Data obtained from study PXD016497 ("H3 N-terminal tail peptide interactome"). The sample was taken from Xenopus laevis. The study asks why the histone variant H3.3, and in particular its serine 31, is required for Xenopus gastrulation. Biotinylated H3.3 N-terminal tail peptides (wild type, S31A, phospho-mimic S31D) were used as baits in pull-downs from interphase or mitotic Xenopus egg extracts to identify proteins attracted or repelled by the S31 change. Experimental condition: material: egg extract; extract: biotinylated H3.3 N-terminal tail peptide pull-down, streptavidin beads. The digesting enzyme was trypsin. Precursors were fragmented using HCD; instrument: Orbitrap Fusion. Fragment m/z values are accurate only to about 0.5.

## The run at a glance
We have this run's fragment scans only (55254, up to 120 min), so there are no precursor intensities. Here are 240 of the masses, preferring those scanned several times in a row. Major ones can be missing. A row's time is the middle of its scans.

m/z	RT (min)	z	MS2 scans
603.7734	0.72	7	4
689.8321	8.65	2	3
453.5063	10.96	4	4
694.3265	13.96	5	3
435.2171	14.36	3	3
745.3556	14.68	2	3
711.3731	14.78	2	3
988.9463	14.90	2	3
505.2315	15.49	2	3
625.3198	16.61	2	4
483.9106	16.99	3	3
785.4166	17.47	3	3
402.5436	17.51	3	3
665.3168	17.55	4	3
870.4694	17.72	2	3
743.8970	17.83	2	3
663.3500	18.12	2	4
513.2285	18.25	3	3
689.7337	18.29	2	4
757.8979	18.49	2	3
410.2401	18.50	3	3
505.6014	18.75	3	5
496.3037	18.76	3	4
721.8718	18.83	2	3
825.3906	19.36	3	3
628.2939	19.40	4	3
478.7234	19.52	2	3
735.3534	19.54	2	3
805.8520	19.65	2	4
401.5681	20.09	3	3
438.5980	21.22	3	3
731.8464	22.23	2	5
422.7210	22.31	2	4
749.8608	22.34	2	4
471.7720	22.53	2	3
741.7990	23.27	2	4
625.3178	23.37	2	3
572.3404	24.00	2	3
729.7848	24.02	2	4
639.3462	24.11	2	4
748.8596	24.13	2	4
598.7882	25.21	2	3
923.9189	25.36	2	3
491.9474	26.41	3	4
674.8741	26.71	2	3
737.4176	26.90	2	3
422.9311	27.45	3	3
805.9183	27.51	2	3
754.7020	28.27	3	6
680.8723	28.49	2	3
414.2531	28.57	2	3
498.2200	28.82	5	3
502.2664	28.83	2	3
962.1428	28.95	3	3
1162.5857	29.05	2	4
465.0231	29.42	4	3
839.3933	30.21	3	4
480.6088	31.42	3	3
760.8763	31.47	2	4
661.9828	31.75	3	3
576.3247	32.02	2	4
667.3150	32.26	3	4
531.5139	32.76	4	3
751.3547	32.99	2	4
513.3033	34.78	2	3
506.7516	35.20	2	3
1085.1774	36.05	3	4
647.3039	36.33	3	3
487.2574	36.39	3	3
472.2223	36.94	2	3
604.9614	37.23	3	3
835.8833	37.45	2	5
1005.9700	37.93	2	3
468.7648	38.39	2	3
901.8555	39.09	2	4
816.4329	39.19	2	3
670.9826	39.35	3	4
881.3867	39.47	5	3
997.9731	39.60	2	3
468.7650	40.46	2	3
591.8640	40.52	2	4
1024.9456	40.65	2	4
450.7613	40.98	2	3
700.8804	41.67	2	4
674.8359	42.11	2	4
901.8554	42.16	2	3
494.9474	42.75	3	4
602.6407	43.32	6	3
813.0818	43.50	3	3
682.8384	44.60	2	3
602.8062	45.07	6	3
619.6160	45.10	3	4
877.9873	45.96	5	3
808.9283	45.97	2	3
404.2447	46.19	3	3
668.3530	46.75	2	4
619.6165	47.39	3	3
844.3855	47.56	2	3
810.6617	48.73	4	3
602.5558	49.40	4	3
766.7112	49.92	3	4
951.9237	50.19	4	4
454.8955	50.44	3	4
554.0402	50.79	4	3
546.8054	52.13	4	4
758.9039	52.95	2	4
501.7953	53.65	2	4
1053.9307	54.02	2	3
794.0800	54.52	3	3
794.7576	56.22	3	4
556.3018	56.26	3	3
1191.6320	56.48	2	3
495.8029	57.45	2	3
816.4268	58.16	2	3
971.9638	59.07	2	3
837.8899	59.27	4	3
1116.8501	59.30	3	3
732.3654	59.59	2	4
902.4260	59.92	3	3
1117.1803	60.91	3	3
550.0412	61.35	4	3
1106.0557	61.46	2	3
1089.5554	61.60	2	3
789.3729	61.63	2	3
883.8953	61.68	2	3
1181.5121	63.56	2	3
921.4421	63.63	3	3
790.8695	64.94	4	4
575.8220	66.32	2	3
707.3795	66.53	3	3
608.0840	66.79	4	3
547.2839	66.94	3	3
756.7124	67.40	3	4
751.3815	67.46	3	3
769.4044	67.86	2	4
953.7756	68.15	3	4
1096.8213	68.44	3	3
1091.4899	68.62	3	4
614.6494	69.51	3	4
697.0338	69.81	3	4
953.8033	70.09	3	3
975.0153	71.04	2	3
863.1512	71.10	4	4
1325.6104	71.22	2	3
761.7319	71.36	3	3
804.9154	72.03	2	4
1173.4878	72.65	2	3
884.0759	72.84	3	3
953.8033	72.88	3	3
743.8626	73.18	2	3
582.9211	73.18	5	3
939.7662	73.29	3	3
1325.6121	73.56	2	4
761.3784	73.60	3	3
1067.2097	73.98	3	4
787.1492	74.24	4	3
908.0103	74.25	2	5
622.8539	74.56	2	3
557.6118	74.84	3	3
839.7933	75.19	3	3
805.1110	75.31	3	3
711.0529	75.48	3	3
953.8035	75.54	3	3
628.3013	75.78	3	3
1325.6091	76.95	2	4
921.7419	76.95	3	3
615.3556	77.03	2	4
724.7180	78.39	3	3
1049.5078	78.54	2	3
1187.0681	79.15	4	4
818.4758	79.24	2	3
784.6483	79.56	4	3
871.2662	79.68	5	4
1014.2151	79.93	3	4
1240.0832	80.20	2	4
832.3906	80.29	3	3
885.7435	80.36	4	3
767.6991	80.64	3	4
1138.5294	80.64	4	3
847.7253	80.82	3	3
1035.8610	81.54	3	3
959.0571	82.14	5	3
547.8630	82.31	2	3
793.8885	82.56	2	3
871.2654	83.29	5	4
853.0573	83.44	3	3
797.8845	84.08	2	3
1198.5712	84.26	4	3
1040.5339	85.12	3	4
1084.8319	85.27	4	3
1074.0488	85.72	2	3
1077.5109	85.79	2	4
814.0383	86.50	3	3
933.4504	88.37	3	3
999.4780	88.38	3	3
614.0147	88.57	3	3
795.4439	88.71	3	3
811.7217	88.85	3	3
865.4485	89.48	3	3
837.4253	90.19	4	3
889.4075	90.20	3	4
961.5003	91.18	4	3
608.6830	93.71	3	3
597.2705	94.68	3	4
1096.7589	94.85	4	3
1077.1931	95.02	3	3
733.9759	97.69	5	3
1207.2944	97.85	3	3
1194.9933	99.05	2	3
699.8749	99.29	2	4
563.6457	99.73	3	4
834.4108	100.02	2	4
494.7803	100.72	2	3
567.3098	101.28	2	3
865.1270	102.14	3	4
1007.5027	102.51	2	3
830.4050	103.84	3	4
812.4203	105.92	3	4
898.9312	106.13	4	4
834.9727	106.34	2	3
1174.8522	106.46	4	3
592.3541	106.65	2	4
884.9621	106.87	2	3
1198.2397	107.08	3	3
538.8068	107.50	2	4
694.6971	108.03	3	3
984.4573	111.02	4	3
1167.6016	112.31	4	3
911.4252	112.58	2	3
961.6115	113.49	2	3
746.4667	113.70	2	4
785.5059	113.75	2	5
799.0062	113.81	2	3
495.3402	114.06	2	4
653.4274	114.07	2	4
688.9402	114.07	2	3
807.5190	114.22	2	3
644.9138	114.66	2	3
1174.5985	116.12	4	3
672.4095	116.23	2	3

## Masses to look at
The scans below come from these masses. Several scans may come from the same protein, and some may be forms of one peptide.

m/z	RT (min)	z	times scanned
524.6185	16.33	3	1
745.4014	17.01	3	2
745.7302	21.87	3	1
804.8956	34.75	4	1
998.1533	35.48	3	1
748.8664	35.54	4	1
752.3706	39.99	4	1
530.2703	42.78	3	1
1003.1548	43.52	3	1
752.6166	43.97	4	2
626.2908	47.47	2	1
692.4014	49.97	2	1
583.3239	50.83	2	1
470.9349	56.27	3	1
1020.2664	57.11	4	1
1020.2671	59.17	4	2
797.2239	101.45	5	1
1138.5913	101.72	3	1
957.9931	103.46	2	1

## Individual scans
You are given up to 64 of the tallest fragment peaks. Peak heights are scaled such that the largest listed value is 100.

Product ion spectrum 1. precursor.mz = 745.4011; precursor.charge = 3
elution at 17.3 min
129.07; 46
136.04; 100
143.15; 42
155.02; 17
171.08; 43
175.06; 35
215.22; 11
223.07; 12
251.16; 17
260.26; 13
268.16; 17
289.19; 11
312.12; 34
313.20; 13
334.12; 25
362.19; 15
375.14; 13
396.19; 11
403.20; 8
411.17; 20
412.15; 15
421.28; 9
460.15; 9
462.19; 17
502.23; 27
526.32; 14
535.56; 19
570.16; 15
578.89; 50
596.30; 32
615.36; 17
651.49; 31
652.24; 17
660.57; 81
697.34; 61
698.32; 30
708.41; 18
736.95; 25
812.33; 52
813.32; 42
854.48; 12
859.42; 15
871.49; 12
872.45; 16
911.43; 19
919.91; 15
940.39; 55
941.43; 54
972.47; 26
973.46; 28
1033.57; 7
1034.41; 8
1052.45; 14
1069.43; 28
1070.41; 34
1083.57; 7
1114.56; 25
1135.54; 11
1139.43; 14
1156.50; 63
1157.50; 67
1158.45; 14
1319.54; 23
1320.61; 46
Peptide: GPLKPSAGPGGGGTQTQQINQLK, probability 90%
Protein: ATP-dependent RNA helicase ddx6 (ddx6, P54824)
Fragment annotation: 129.07 y1-H2O; 155.02 b2; 260.26 y2; 268.16 b3; 396.19 b4; 403.20 b9^2; 460.15 b11^2; 502.23 y4; 615.36 y5; 651.49 b7; 708.41 b8; 854.48 y7-NH3; 871.49 y7 or y18^2; 919.91 y19^2; 972.47 y8; 1033.57 b13; 1083.57 y9-NH3

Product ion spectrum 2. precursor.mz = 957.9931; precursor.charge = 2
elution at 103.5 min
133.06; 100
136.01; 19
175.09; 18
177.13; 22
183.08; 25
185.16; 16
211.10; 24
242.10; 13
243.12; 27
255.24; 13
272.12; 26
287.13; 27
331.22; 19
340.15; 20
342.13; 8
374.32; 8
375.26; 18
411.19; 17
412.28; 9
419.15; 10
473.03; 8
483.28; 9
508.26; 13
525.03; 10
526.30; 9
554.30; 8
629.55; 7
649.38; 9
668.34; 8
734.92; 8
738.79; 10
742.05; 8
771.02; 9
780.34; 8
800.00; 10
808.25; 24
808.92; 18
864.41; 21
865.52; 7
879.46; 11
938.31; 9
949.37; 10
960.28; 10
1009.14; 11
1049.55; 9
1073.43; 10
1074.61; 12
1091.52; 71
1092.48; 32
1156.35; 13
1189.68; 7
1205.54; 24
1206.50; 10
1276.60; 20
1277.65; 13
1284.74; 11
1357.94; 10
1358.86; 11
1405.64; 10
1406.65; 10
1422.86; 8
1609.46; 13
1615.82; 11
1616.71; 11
Peptide: WLPLEANPDVMNQFLK, probability 99%
Protein: Ubiquitin carboxyl-terminal hydrolase (uchl3.L, Q5XHE2)
Fragment annotation: 242.10 y2-H2O; 243.12 y2-NH3; 272.12 a2; 649.38 y5; 780.34 y6; 879.46 y7; 1073.43 y9-H2O; 1091.52 y9; 1092.48 y9 isotope; 1205.54 y10; 1206.50 y10 isotope; 1276.60 y11; 1277.65 y11 isotope; 1405.64 y12; 1406.65 y12 isotope; 1615.82 y14; 1616.71 y14 isotope

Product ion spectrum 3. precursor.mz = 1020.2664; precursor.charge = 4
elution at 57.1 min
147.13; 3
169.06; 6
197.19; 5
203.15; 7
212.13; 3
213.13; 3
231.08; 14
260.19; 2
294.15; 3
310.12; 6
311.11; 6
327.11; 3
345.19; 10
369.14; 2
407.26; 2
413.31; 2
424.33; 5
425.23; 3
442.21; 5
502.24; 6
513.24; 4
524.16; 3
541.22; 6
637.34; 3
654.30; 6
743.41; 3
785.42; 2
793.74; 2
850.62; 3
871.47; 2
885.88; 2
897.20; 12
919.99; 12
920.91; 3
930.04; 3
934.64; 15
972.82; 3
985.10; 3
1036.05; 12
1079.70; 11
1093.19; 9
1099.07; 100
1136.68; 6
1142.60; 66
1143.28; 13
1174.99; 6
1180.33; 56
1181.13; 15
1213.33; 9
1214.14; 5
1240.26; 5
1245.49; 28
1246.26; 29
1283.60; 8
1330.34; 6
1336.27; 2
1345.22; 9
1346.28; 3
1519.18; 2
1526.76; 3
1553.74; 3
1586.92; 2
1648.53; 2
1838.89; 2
Compared with scan 1, this peptide measures about 1843.86 Da heavier. Recurring here: scan 1's y2, y4 and y19^2.
Peptide: TENPVLMGMSSQN(+0.98)GQLRGPLKPSAGPGGGGTQTQQINQLK, probability 50%; TENPVLMGMSSQNGQ(+0.98)LRGPLKPSAGPGGGGTQTQQINQLK, probability 20%; TENPVLMGMSSQ(+0.98)NGQLRGPLKPSAGPGGGGTQTQQINQLK, probability 5%; TENPVLMGMSSQNGQLR(+0.98)GPLKPSAGPGGGGTQTQQINQLK, probability 5%; anything else, probability 20%
Protein: ATP-dependent RNA helicase ddx6 (ddx6, P54824)
Fragment annotation, assuming the first: 147.13 y1; 203.15 a2; 231.08 b2; 260.19 y2; 327.11 b3-H2O; 345.19 b3; 442.21 b4; 502.24 y4; 513.24 a5; 524.16 b5-NH3; 541.22 b5; 637.34 b6-NH3; 654.30 b6; 743.41 y6; 785.42 b7; 871.47 y7; 919.99 y19^2; 1036.05 y31^3 or b32^3; 1079.70 y32^3; 1142.60 y34^3; 1180.33 y35^3; 1245.49 y37^3; 1283.60 y38^3; 1345.22 y27^2 or b27-NH3^2; 1526.76 y15; 1838.89 y19

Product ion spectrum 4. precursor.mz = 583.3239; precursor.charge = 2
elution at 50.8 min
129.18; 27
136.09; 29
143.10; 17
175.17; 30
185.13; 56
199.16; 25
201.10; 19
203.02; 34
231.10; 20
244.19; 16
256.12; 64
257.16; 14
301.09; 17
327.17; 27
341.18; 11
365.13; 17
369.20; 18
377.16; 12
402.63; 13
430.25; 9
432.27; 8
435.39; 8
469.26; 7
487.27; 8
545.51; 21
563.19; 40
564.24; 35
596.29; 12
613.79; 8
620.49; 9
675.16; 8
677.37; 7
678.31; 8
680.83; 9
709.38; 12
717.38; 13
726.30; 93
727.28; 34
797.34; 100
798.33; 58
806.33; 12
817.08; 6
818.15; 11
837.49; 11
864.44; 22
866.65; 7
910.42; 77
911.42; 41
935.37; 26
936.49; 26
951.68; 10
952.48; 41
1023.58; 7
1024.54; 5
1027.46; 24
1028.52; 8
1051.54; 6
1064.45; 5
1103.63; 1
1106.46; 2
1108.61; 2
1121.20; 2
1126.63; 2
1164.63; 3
Peptide: AAILAYGTMVR, probability 99%
Protein: Vitellogenin-A2 (P18709)
Fragment annotation: 136.09 immonium Y; 143.10 b2; 175.17 y1; 256.12 b3; 341.18 a4; 369.20 b4; 563.19 y5; 709.38 y6-NH3; 726.30 y6; 727.28 y6 isotope; 797.34 y7; 798.33 y7 isotope; 864.44 a9; 910.42 y8; 911.42 y8 isotope; 1023.58 y9; 1024.54 y9 isotope

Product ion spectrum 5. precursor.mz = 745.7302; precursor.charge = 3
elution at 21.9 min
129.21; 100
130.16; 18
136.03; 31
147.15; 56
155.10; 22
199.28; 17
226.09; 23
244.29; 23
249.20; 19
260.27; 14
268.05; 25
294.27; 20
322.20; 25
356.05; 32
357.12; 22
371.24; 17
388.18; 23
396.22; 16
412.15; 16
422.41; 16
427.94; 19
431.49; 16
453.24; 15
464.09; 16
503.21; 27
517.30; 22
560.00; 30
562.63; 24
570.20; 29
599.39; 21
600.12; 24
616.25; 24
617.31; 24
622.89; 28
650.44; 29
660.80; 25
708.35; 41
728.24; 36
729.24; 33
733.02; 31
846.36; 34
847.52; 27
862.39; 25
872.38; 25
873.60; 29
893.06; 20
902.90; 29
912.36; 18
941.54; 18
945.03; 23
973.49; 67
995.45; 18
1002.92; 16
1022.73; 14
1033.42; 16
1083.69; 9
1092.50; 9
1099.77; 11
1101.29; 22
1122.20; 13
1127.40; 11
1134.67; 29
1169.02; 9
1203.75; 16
Against scan 1, the neutral mass is about 0.99 Da heavier. Shared peaks include scan 1's b2, b3, b4, b8, b13 and y2.
Peptide: GPLKPSAGPGGGGTQTQQIN(+0.98)QLK, probability 80%; GPLKPSAGPGGGGTQTQQINQ(+0.98)LK, probability 15%
Protein: ATP-dependent RNA helicase ddx6 (ddx6, P54824)
Fragment annotation, assuming the first: 147.15 y1; 155.10 b2; 260.27 y2; 268.05 b3; 388.18 y3; 396.22 b4; 503.21 y4; 517.30 b13^2; 616.25 y5; 622.89 b15-H2O^2; 708.35 b8; 862.39 b10; 872.38 y7 or y18^2; 973.49 y8; 1033.42 b13; 1134.67 b14

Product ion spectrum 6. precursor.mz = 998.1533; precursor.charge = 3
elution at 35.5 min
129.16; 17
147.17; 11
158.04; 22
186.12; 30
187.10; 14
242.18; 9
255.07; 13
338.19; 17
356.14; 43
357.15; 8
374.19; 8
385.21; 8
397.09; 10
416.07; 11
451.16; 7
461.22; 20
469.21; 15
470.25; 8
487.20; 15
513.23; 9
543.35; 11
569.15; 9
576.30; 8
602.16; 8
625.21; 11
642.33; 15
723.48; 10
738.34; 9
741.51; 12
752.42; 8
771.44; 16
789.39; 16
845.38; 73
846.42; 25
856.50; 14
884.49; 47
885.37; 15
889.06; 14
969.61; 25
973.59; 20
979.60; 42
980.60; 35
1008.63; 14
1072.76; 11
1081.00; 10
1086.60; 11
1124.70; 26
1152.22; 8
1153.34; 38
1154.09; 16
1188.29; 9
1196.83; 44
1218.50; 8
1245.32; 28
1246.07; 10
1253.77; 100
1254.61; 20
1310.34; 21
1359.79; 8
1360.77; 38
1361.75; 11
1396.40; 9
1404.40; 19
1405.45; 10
Peptide: NASTINSGSQQQAQSMSSVIKPGDDWKK, probability 99%
Protein: a variant or close relative of ATP-dependent RNA helicase ddx6 (ddx6, P54824)
Fragment annotation: 147.17 y1; 158.04 a2; 186.12 b2; 255.07 b3-H2O; 356.14 b4-H2O; 374.19 b4; 461.22 y3; 469.21 b5-H2O; 487.20 b5; 576.30 y4; 789.39 y14^2; 845.38 y7; 846.42 y7 isotope; 889.06 y16^2; 973.59 y8; 1081.00 y19^2; 1086.60 y9; 1124.70 y20^2; 1153.34 y21^2; 1196.83 y22^2; 1253.77 y23^2; 1310.34 y24^2; 1360.77 y25^2; 1404.40 y26^2

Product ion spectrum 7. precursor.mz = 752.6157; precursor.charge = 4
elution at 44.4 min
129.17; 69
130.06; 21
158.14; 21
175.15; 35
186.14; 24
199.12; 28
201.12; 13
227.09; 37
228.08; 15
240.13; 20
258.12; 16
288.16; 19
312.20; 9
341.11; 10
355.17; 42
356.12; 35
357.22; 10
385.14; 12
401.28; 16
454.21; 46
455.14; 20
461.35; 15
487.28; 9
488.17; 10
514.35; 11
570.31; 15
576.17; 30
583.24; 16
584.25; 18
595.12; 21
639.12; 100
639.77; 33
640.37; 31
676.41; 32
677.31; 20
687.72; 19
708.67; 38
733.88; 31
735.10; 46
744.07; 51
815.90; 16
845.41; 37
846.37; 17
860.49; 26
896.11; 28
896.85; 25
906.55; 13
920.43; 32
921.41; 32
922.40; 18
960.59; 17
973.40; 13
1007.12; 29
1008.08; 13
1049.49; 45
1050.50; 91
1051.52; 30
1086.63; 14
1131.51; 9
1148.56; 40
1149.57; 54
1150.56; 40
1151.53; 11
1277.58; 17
Peptide: NASTIN(+0.98)SGSQQQAQSMSSIIKPGDDWKK, probability 25%; NASTINSGSQQ(+0.98)QAQSMSSIIKPGDDWKK, probability 20%; NASTINSGSQQQ(+0.98)AQSMSSIIKPGDDWKK, probability 20%; NASTINSGSQ(+0.98)QQAQSMSSIIKPGDDWKK, probability 15%; anything else, probability 20%
Protein: ATP-dependent RNA helicase ddx6 (ddx6, P54824), if the peptide is right
Fragment annotation, assuming the first: 129.17 y1-H2O; 158.14 a2; 186.14 b2; 258.12 y2-NH3; 461.35 y3; 487.28 b5; 576.17 y4; 584.25 b6-H2O; 640.37 y17^3; 687.72 y12^2; 708.67 b14^2; 845.41 y7; 846.37 y7 isotope; 860.49 y15^2; 896.11 y16^2 or b18-H2O^2; 973.40 y8; 1086.63 y9; 1131.51 y20^2

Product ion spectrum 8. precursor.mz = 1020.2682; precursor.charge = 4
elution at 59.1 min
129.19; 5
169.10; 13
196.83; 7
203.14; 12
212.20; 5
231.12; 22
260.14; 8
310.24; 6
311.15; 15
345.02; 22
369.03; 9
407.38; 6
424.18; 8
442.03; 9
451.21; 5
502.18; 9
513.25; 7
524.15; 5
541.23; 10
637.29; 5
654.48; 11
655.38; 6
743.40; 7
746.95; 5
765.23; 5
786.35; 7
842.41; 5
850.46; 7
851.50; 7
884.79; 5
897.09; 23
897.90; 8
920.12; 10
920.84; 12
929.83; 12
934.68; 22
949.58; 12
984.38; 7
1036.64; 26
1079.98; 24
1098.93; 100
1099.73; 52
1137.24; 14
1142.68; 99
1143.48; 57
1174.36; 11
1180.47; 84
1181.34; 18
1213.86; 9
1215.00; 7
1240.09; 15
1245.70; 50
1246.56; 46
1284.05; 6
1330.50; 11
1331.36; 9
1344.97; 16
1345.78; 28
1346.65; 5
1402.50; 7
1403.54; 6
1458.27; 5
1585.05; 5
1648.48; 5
Against scan 1, the neutral mass is about 1843.86 Da heavier. Shared peaks include scan 1's y2, y4 and y19^2.
Peptide: TENPVLMGMSSQN(+0.98)GQLRGPLKPSAGPGGGGTQTQQINQLK, probability 50%; TENPVLMGMSSQNGQLRGPLKPSAGPGGGGTQ(+0.98)TQQINQLK, probability 5%; TENPVLMGMSSQNGQLRGPLKPSAGPGGGGTQTQ(+0.98)QINQLK, probability 5%; TENPVLMGMSSQNGQ(+0.98)LRGPLKPSAGPGGGGTQTQQINQLK, probability 5%; anything else, probability 35%
Protein: ATP-dependent RNA helicase ddx6 (ddx6, P54824), if the peptide is right
Fragment annotation, assuming the first: 129.19 y1-H2O; 203.14 a2; 231.12 b2; 260.14 y2; 345.02 b3; 424.18 b4-H2O; 442.03 b4; 502.18 y4; 513.25 a5; 524.15 b5-NH3; 541.23 b5; 637.29 b6-NH3; 654.48 b6; 655.38 b6 isotope; 743.40 y6; 842.41 b8; 897.09 y27^3 or b27-H2O^3; 920.12 y19^2; 984.38 y20^2; 1079.98 y32^3 or y22-H2O^2; 1098.93 y33^3; 1142.68 y34^3; 1245.70 y37^3; 1344.97 y27^2 or b27-H2O^2; 1402.50 y28^2

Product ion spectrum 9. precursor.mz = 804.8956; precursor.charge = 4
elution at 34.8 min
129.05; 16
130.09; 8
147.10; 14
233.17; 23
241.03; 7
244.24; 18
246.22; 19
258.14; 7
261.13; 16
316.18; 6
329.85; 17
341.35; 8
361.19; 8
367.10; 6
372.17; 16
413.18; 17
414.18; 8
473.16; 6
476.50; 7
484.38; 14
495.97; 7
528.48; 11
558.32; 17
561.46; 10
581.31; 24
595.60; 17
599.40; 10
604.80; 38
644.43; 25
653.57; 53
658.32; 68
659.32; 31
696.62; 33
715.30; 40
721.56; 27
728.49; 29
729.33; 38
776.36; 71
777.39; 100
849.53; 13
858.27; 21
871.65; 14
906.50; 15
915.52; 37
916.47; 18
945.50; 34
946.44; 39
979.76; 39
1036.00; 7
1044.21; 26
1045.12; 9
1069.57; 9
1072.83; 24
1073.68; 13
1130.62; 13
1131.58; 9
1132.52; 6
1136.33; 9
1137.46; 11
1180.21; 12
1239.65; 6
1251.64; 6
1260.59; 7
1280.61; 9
Peptide: FLEKDESIRVTHESSAQEGQSEAPSIDVK, probability 99%
Protein: Ubiquitin carboxyl-terminal hydrolase (uchl3.L, Q5XHE2)
Fragment annotation: 129.05 y1-H2O; 147.10 y1; 233.17 a2; 246.22 y2; 261.13 b2; 329.85 y6^2; 361.19 y3; 372.17 b3-H2O; 473.16 y9^2; 561.46 y5; 653.57 b17^3; 658.32 y6; 659.32 y6 isotope; 696.62 b18^3; 715.30 b19^3; 728.49 b12^2; 729.33 y7; 849.53 b7; 858.27 y8; 906.50 b16-H2O^2; 915.52 b16^2; 945.50 y9; 979.76 b17^2; 1044.21 b18^2; 1072.83 b19^2; 1130.62 y11; 1131.58 y11 isotope; 1136.33 b20^2; 1180.21 b21^2

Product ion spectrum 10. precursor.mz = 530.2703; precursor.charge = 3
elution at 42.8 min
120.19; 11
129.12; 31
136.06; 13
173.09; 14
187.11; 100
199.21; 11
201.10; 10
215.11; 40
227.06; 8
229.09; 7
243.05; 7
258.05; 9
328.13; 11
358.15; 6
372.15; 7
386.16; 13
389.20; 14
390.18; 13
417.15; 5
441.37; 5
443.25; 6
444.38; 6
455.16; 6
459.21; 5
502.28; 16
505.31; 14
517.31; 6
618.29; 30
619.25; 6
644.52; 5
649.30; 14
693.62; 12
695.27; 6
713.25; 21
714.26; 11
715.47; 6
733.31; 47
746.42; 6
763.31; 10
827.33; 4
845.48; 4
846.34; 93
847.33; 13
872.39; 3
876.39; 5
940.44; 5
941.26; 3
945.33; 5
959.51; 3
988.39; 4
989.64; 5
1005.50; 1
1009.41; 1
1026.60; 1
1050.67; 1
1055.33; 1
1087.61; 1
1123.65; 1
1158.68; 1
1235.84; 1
Peptide: unassigned

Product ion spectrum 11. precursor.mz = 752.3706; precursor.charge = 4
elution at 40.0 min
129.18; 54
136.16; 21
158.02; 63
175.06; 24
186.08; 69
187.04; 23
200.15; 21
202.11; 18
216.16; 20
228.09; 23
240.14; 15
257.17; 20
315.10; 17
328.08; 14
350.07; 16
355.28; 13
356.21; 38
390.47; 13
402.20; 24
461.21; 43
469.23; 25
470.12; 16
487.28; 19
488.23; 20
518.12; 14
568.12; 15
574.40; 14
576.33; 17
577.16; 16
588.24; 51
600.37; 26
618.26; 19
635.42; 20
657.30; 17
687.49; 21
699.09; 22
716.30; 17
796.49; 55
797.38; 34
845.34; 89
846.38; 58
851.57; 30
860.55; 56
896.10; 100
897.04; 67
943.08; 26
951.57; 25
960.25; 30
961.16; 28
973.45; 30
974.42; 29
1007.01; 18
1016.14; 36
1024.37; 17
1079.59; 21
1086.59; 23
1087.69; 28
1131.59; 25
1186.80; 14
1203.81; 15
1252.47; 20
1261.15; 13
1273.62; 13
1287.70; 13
Peptide: NASTINSGSQQQAQSMSSIIKPGDDWKK, probability 99%
Protein: ATP-dependent RNA helicase ddx6 (ddx6, P54824)
Fragment annotation: 158.02 a2; 186.08 b2; 257.17 y2-H2O; 461.21 y3; 469.23 b5-H2O; 487.28 b5 or y8^2; 576.33 y4; 600.37 y10^2; 687.49 y12^2; 796.49 y14^2; 845.34 y7; 846.38 y7 isotope; 860.55 y15^2; 896.10 y16^2; 960.25 y17^2 or b10; 973.45 y8; 1024.37 y18^2; 1086.59 y9; 1131.59 y20^2; 1203.81 y22^2; 1273.62 b25^2

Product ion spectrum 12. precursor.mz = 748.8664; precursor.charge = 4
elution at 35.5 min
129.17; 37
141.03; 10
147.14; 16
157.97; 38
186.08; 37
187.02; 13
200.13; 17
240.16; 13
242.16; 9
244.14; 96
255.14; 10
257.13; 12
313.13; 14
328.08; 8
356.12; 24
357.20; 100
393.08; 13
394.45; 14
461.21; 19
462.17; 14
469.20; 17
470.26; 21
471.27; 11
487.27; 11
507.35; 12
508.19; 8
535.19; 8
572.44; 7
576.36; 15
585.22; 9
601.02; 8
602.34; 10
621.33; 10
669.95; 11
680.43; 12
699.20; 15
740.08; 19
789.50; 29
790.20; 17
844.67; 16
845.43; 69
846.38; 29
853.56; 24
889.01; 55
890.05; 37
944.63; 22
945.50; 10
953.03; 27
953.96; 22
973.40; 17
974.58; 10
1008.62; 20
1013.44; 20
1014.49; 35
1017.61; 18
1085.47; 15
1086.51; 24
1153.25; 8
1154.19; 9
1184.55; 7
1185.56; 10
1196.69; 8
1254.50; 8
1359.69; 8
Same neutral mass as scan 6, at another charge and at about the same time. Recurring here: that scan's y4, y7, y8, y9, y14^2, y16^2, y21^2 and y22^2.
Peptide: NASTINSGSQQQAQSMSSVIKPGDDWKK, probability 99%
Protein: a variant or close relative of ATP-dependent RNA helicase ddx6 (ddx6, P54824)
Fragment annotation: 147.14 y1; 157.97 a2; 186.08 b2; 244.14 b5^2; 257.13 y2-H2O; 356.12 b4-H2O; 461.21 y3; 469.20 b5-H2O; 487.27 b5 or y8^2; 576.36 y4; 680.43 y12^2; 789.50 y14^2; 845.43 y7; 846.38 y7 isotope; 853.56 y15^2; 889.01 y16^2; 953.03 y17^2; 973.40 y8; 974.58 y8 isotope; 1086.51 y9; 1153.25 y21^2; 1185.56 y10; 1196.69 y22^2; 1254.50 y11-H2O; 1359.69 y12

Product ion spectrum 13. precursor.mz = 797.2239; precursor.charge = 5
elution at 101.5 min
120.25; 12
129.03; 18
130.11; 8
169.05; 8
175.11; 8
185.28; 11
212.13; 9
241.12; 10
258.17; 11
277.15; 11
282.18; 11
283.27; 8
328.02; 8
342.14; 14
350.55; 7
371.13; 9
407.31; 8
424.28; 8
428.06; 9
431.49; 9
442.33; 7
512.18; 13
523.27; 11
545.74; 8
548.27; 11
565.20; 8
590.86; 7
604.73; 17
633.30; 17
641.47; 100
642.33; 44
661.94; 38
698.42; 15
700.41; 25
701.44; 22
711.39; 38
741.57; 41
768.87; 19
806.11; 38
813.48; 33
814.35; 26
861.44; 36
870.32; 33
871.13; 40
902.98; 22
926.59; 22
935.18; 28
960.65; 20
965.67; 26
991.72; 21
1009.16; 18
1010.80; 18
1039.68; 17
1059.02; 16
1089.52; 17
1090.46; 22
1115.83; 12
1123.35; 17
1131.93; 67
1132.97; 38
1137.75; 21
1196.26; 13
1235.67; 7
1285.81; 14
Peptide: RELLMGIFEMGWEKPSPIQEESIPIALSGRDILAR, probability 90%
Protein: ATP-dependent RNA helicase ddx6 (ddx6, P54824)
Fragment annotation: 120.25 immonium F; 129.03 a1; 175.11 y1; 258.17 a2; 350.55 b6^2; 371.13 a3; 407.31 b7^2; 512.18 b4; 641.47 y12^2; 700.41 b6; 741.57 y14^2; 806.11 y15^2; 813.48 b7; 960.65 b8; 1039.68 y19^2; 1089.52 b9; 1131.93 y21^2; 1285.81 b22-H2O^2

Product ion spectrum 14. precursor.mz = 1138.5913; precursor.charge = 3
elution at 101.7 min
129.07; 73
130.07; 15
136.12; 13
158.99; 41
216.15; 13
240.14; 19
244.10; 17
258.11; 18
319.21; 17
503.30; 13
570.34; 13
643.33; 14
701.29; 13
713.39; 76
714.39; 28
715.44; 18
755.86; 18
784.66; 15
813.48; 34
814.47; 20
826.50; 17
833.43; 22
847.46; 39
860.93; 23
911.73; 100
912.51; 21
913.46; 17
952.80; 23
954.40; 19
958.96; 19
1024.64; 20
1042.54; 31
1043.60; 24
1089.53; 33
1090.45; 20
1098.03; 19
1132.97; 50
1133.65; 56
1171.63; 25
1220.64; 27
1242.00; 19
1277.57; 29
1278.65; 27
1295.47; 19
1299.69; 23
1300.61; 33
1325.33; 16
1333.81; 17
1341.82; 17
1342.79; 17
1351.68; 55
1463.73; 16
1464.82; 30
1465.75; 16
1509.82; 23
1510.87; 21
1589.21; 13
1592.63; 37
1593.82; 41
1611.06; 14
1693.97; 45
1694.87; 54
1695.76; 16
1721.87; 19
Against scan 13, the neutral mass is about 568.33 Da lighter. Recurring here: scan 13's b7 and b9. Shifted by that mass, divided by the ion's charge: that scan's y19^2 to 755.86 (y14^2 here), y21^2 to 847.46 (y16^2 here).
Peptide: RELLMGIFEMGWEKPSPIQEESIPIALSGR, probability 99%
Protein: ATP-dependent RNA helicase ddx6 (ddx6, P54824)
Fragment annotation: 129.07 a1; 158.99 immonium W; 258.11 a2; 319.21 y3; 503.30 y5; 643.33 b5; 713.39 y7; 714.39 y7 isotope; 755.86 y14^2; 813.48 b7; 814.47 b7 isotope; 826.50 y8; 847.46 y16^2; 860.93 b14^2; 911.73 y17^2; 952.80 b16^2; 1024.64 y10-H2O; 1042.54 y10; 1043.60 y10 isotope; 1089.53 b9; 1090.45 b9 isotope; 1098.03 y20^2; 1171.63 y11; 1220.64 b10; 1242.00 b21-H2O^2; 1277.57 b11; 1278.65 b11 isotope; 1299.69 y12; 1463.73 b12; 1509.82 y14; 1510.87 y14 isotope; 1592.63 b13; 1593.82 b13 isotope; 1693.97 y16; 1694.87 y16 isotope

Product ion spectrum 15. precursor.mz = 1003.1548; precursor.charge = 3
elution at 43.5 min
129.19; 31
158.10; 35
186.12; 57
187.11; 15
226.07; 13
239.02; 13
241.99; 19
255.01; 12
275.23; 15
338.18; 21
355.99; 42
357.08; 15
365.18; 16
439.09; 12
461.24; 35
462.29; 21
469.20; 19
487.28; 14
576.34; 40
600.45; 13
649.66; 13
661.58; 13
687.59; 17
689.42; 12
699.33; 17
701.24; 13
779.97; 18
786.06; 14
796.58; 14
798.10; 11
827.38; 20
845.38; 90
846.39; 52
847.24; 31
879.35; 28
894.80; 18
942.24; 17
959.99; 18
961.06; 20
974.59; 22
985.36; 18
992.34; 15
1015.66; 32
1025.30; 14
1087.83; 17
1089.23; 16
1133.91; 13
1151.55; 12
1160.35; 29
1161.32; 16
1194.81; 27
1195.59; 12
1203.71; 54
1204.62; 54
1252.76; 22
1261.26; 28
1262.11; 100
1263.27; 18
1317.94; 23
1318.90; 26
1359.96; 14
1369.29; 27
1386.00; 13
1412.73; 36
Against scan 11, this peptide measures about 0.99 Da heavier. The peaks in common include scan 11's b2, y3, y4, y7, y12^2, y14^2 and y22^2.
Peptide: NASTIN(+0.98)SGSQQQAQSMSSIIKPGDDWKK, probability 75%; NASTINSGSQ(+0.98)QQAQSMSSIIKPGDDWKK, probability 10%; anything else, probability 15%
Protein: ATP-dependent RNA helicase ddx6 (ddx6, P54824)
Fragment annotation, assuming the first: 129.19 y1-H2O; 158.10 a2; 186.12 b2; 255.01 b3-H2O; 275.23 y2; 461.24 y3; 469.20 b5-H2O; 487.28 b5; 576.34 y4; 687.59 y12^2; 689.42 b7; 796.58 y14^2; 827.38 y7-H2O; 845.38 y7; 846.39 y7 isotope; 959.99 y17^2; 1160.35 y21^2; 1194.81 y22-H2O^2; 1203.71 y22^2; 1261.26 y23^2; 1317.94 y24^2

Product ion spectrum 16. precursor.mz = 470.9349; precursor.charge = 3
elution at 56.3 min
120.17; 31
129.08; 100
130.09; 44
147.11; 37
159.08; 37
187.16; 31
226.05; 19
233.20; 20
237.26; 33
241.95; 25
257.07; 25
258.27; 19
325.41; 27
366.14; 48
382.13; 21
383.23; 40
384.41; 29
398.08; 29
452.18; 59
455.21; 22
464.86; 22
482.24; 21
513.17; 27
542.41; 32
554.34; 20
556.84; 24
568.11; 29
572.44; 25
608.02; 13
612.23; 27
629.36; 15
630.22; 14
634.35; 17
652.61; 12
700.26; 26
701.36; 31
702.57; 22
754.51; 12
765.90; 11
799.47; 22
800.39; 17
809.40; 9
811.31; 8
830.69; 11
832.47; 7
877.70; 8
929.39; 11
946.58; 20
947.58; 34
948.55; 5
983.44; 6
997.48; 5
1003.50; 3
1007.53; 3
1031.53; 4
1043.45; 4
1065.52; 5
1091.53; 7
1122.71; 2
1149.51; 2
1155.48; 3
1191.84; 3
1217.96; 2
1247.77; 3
Peptide: VDLHFVAFVHVK, probability 99%
Protein: Ubiquitin carboxyl-terminal hydrolase (uchl3.L, Q5XHE2)
Fragment annotation: 120.17 immonium F; 129.08 y1-H2O; 147.11 y1; 187.16 a2; 233.20 b4^2; 366.14 y3-NH3; 383.23 y3; 482.24 y4; 542.41 y9^2; 612.23 b5; 629.36 y5; 700.26 y6; 799.47 y7; 929.39 b8; 946.58 y8

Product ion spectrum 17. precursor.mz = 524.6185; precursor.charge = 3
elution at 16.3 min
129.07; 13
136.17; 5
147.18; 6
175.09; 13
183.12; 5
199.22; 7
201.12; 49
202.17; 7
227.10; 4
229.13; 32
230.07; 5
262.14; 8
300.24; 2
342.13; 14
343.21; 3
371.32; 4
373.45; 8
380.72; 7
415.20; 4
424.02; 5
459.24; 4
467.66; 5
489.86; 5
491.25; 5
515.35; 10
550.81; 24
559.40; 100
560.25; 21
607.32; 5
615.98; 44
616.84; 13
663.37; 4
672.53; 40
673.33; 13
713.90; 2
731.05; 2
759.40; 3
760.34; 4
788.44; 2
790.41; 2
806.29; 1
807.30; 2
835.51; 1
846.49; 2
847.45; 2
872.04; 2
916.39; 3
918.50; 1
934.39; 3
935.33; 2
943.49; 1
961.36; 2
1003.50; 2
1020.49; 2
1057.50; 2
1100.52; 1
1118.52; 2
Peptide: DLLLPSSEEEKRR, probability 99%
Protein: a variant or close relative of Small ribosomal subunit protein eS27 (rps27, P47904)
Fragment annotation: 175.09 y1; 201.12 a2; 229.13 b2; 342.13 b3; 373.45 y9^3; 424.02 y6^2; 459.24 y3; 559.40 y9^2; 615.98 y10^2; 663.37 y11-H2O^2; 672.53 y11^2; 846.49 y6; 916.39 y7-NH3; 1003.50 y8-NH3; 1020.49 y8

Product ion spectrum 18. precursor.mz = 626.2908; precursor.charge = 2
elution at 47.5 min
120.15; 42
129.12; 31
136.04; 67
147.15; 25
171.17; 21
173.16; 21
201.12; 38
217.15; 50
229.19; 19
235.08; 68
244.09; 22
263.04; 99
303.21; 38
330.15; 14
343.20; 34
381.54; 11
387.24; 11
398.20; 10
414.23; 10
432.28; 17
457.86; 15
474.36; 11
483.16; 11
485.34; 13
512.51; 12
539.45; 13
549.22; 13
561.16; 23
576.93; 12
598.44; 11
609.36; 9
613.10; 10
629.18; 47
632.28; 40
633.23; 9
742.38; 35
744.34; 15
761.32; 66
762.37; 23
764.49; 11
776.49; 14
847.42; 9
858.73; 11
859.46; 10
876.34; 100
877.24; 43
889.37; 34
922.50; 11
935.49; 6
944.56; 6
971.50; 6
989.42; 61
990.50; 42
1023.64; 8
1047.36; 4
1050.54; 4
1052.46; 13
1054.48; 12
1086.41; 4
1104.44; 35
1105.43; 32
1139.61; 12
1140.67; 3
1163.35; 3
Peptide: FDLDEAEEGVK, probability 99%
Protein: Eukaryotic translation initiation factor 2 subunit 2 (eif2s2.S, Q3KQE0)
Fragment annotation: 129.12 y1-H2O; 147.15 y1; 229.19 y2-NH3; 235.08 a2; 263.04 b2; 303.21 y3; 414.23 y4-H2O; 432.28 y4; 561.16 y5; 632.28 y6; 633.23 y6 isotope; 744.34 y7-NH3; 761.32 y7; 762.37 y7 isotope; 876.34 y8; 877.24 y8 isotope; 971.50 y9-H2O; 989.42 y9; 990.50 y9 isotope; 1086.41 y10-H2O; 1104.44 y10

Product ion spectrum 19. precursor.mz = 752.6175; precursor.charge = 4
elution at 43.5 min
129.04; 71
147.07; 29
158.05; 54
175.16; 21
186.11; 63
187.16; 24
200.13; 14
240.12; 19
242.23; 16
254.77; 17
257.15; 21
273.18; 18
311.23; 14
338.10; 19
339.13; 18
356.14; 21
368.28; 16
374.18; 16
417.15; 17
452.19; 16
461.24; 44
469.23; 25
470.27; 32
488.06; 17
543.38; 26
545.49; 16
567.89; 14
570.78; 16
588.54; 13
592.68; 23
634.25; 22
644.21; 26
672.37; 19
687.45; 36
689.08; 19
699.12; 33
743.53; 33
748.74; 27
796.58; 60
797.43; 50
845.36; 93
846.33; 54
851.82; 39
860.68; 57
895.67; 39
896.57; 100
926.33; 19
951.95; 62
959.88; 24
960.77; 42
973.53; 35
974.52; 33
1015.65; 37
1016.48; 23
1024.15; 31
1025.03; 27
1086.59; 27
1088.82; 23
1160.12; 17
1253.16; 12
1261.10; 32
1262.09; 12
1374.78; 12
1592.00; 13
Relative to scan 11, this peptide measures about 0.99 Da heavier. The peaks in common include that scan's y3, y7, y8, y9, y12^2, y14^2, y15^2 and y18^2.
Peptide: NASTIN(+0.98)SGSQQQAQSMSSIIKPGDDWKK, probability 65%; NASTINSGSQ(+0.98)QQAQSMSSIIKPGDDWKK, probability 15%; NASTINSGSQQ(+0.98)QAQSMSSIIKPGDDWKK, probability 10%; NASTINSGSQQQAQSMSSIIKPGDDWKK at M+1, probability 5%
Protein: ATP-dependent RNA helicase ddx6 (ddx6, P54824)
Fragment annotation, assuming the first: 129.04 y1-H2O; 147.07 y1; 158.05 a2; 186.11 b2; 257.15 y2-H2O; 273.18 b3; 356.14 b4-H2O; 374.18 b4; 417.15 b9^2; 461.24 y3; 469.23 b5-H2O; 687.45 y12^2; 743.53 b15-H2O^2; 796.58 y14^2; 845.36 y7; 846.33 y7 isotope; 860.68 y15^2; 895.67 y16^2 or b18-H2O^2; 959.88 y17^2; 973.53 y8; 1024.15 y18^2; 1086.59 y9; 1160.12 y21^2; 1261.10 y23^2

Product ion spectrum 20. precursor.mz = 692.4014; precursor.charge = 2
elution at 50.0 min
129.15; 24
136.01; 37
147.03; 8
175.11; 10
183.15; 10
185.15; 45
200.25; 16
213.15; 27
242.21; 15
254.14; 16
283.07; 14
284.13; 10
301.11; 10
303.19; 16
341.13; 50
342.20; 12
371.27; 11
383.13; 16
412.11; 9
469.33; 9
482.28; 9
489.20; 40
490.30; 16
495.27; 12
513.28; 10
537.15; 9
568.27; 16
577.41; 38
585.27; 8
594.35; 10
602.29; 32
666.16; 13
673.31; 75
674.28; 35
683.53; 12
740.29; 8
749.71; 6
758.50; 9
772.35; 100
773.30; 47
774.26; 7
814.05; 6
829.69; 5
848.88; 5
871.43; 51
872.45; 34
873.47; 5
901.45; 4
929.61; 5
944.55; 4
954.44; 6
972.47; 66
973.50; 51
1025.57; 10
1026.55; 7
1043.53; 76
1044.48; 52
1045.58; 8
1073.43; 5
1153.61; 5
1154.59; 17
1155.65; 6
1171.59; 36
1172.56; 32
Peptide: VLQATVVAIGEGAR, probability 99%
Protein: 10 kDa heat shock protein, mitochondrial (hspe1.L, Q6NUG0)
Fragment annotation: 175.11 y1; 185.15 a2; 213.15 b2; 303.19 y3; 341.13 b3; 412.11 b4; 489.20 y5; 490.30 y5 isotope; 495.27 b5-H2O; 513.28 b5; 585.27 y6-NH3; 594.35 b6-H2O; 602.29 y6; 673.31 y7; 674.28 y7 isotope; 683.53 precursor-H2O^2; 772.35 y8; 773.30 y8 isotope; 871.43 y9; 872.45 y9 isotope; 954.44 y10-H2O; 972.47 y10; 973.50 y10 isotope; 1025.57 y11-H2O; 1043.53 y11; 1044.48 y11 isotope; 1153.61 y12-H2O; 1154.59 y12-NH3; 1155.65 y12-NH3 isotope; 1171.59 y12; 1172.56 y12 isotope

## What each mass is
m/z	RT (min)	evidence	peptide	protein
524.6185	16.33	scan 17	DLLLPSSEEEKRR	a variant or close relative of rps27
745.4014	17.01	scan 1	GPLKPSAGPGGGGTQTQQINQLK	ddx6
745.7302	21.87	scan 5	GPLKPSAGPGGGGTQTQQIN(+0.98)QLK (site uncertain)	ddx6
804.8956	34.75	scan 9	FLEKDESIRVTHESSAQEGQSEAPSIDVK	uchl3.L
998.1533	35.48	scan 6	NASTINSGSQQQAQSMSSVIKPGDDWKK	a variant or close relative of ddx6
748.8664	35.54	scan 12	NASTINSGSQQQAQSMSSVIKPGDDWKK	a variant or close relative of ddx6
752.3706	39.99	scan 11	NASTINSGSQQQAQSMSSIIKPGDDWKK	ddx6
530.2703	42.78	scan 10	no label	-
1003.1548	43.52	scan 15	NASTIN(+0.98)SGSQQQAQSMSSIIKPGDDWKK (site uncertain)	ddx6
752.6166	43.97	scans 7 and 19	NASTIN(+0.98)SGSQQQAQSMSSIIKPGDDWKK (modification uncertain)	ddx6
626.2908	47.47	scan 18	FDLDEAEEGVK	eif2s2.S
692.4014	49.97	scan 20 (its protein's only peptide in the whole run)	VLQATVVAIGEGAR	hspe1.L (rests on one peptide)
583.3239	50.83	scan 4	AAILAYGTMVR	Vitellogenin-A2 (P18709)
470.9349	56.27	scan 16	VDLHFVAFVHVK	uchl3.L
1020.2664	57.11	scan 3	TENPVLMGMSSQN(+0.98)GQLRGPLKPSAGPGGGGTQTQQINQLK (site uncertain)	ddx6
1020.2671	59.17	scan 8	TENPVLMGMSSQN(+0.98)GQLRGPLKPSAGPGGGGTQTQQINQLK (uncertain)	ddx6, if the peptide is right
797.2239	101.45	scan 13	RELLMGIFEMGWEKPSPIQEESIPIALSGRDILAR	ddx6
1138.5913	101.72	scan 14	RELLMGIFEMGWEKPSPIQEESIPIALSGR	ddx6
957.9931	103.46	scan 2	WLPLEANPDVMNQFLK	uchl3.L

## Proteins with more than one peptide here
- Scans 1, 3, 5, 6, 11, 12, 13, 14, 15 and 19: 6 peptides of ATP-dependent RNA helicase ddx6 (ddx6, P54824) or of its close relatives. Scans 7 and 8 may belong here too.
- Scans 2, 9 and 16: 3 peptides of Ubiquitin carboxyl-terminal hydrolase (uchl3.L, Q5XHE2). These scans cover residues 6-21 and 137-177 of its 230 residues.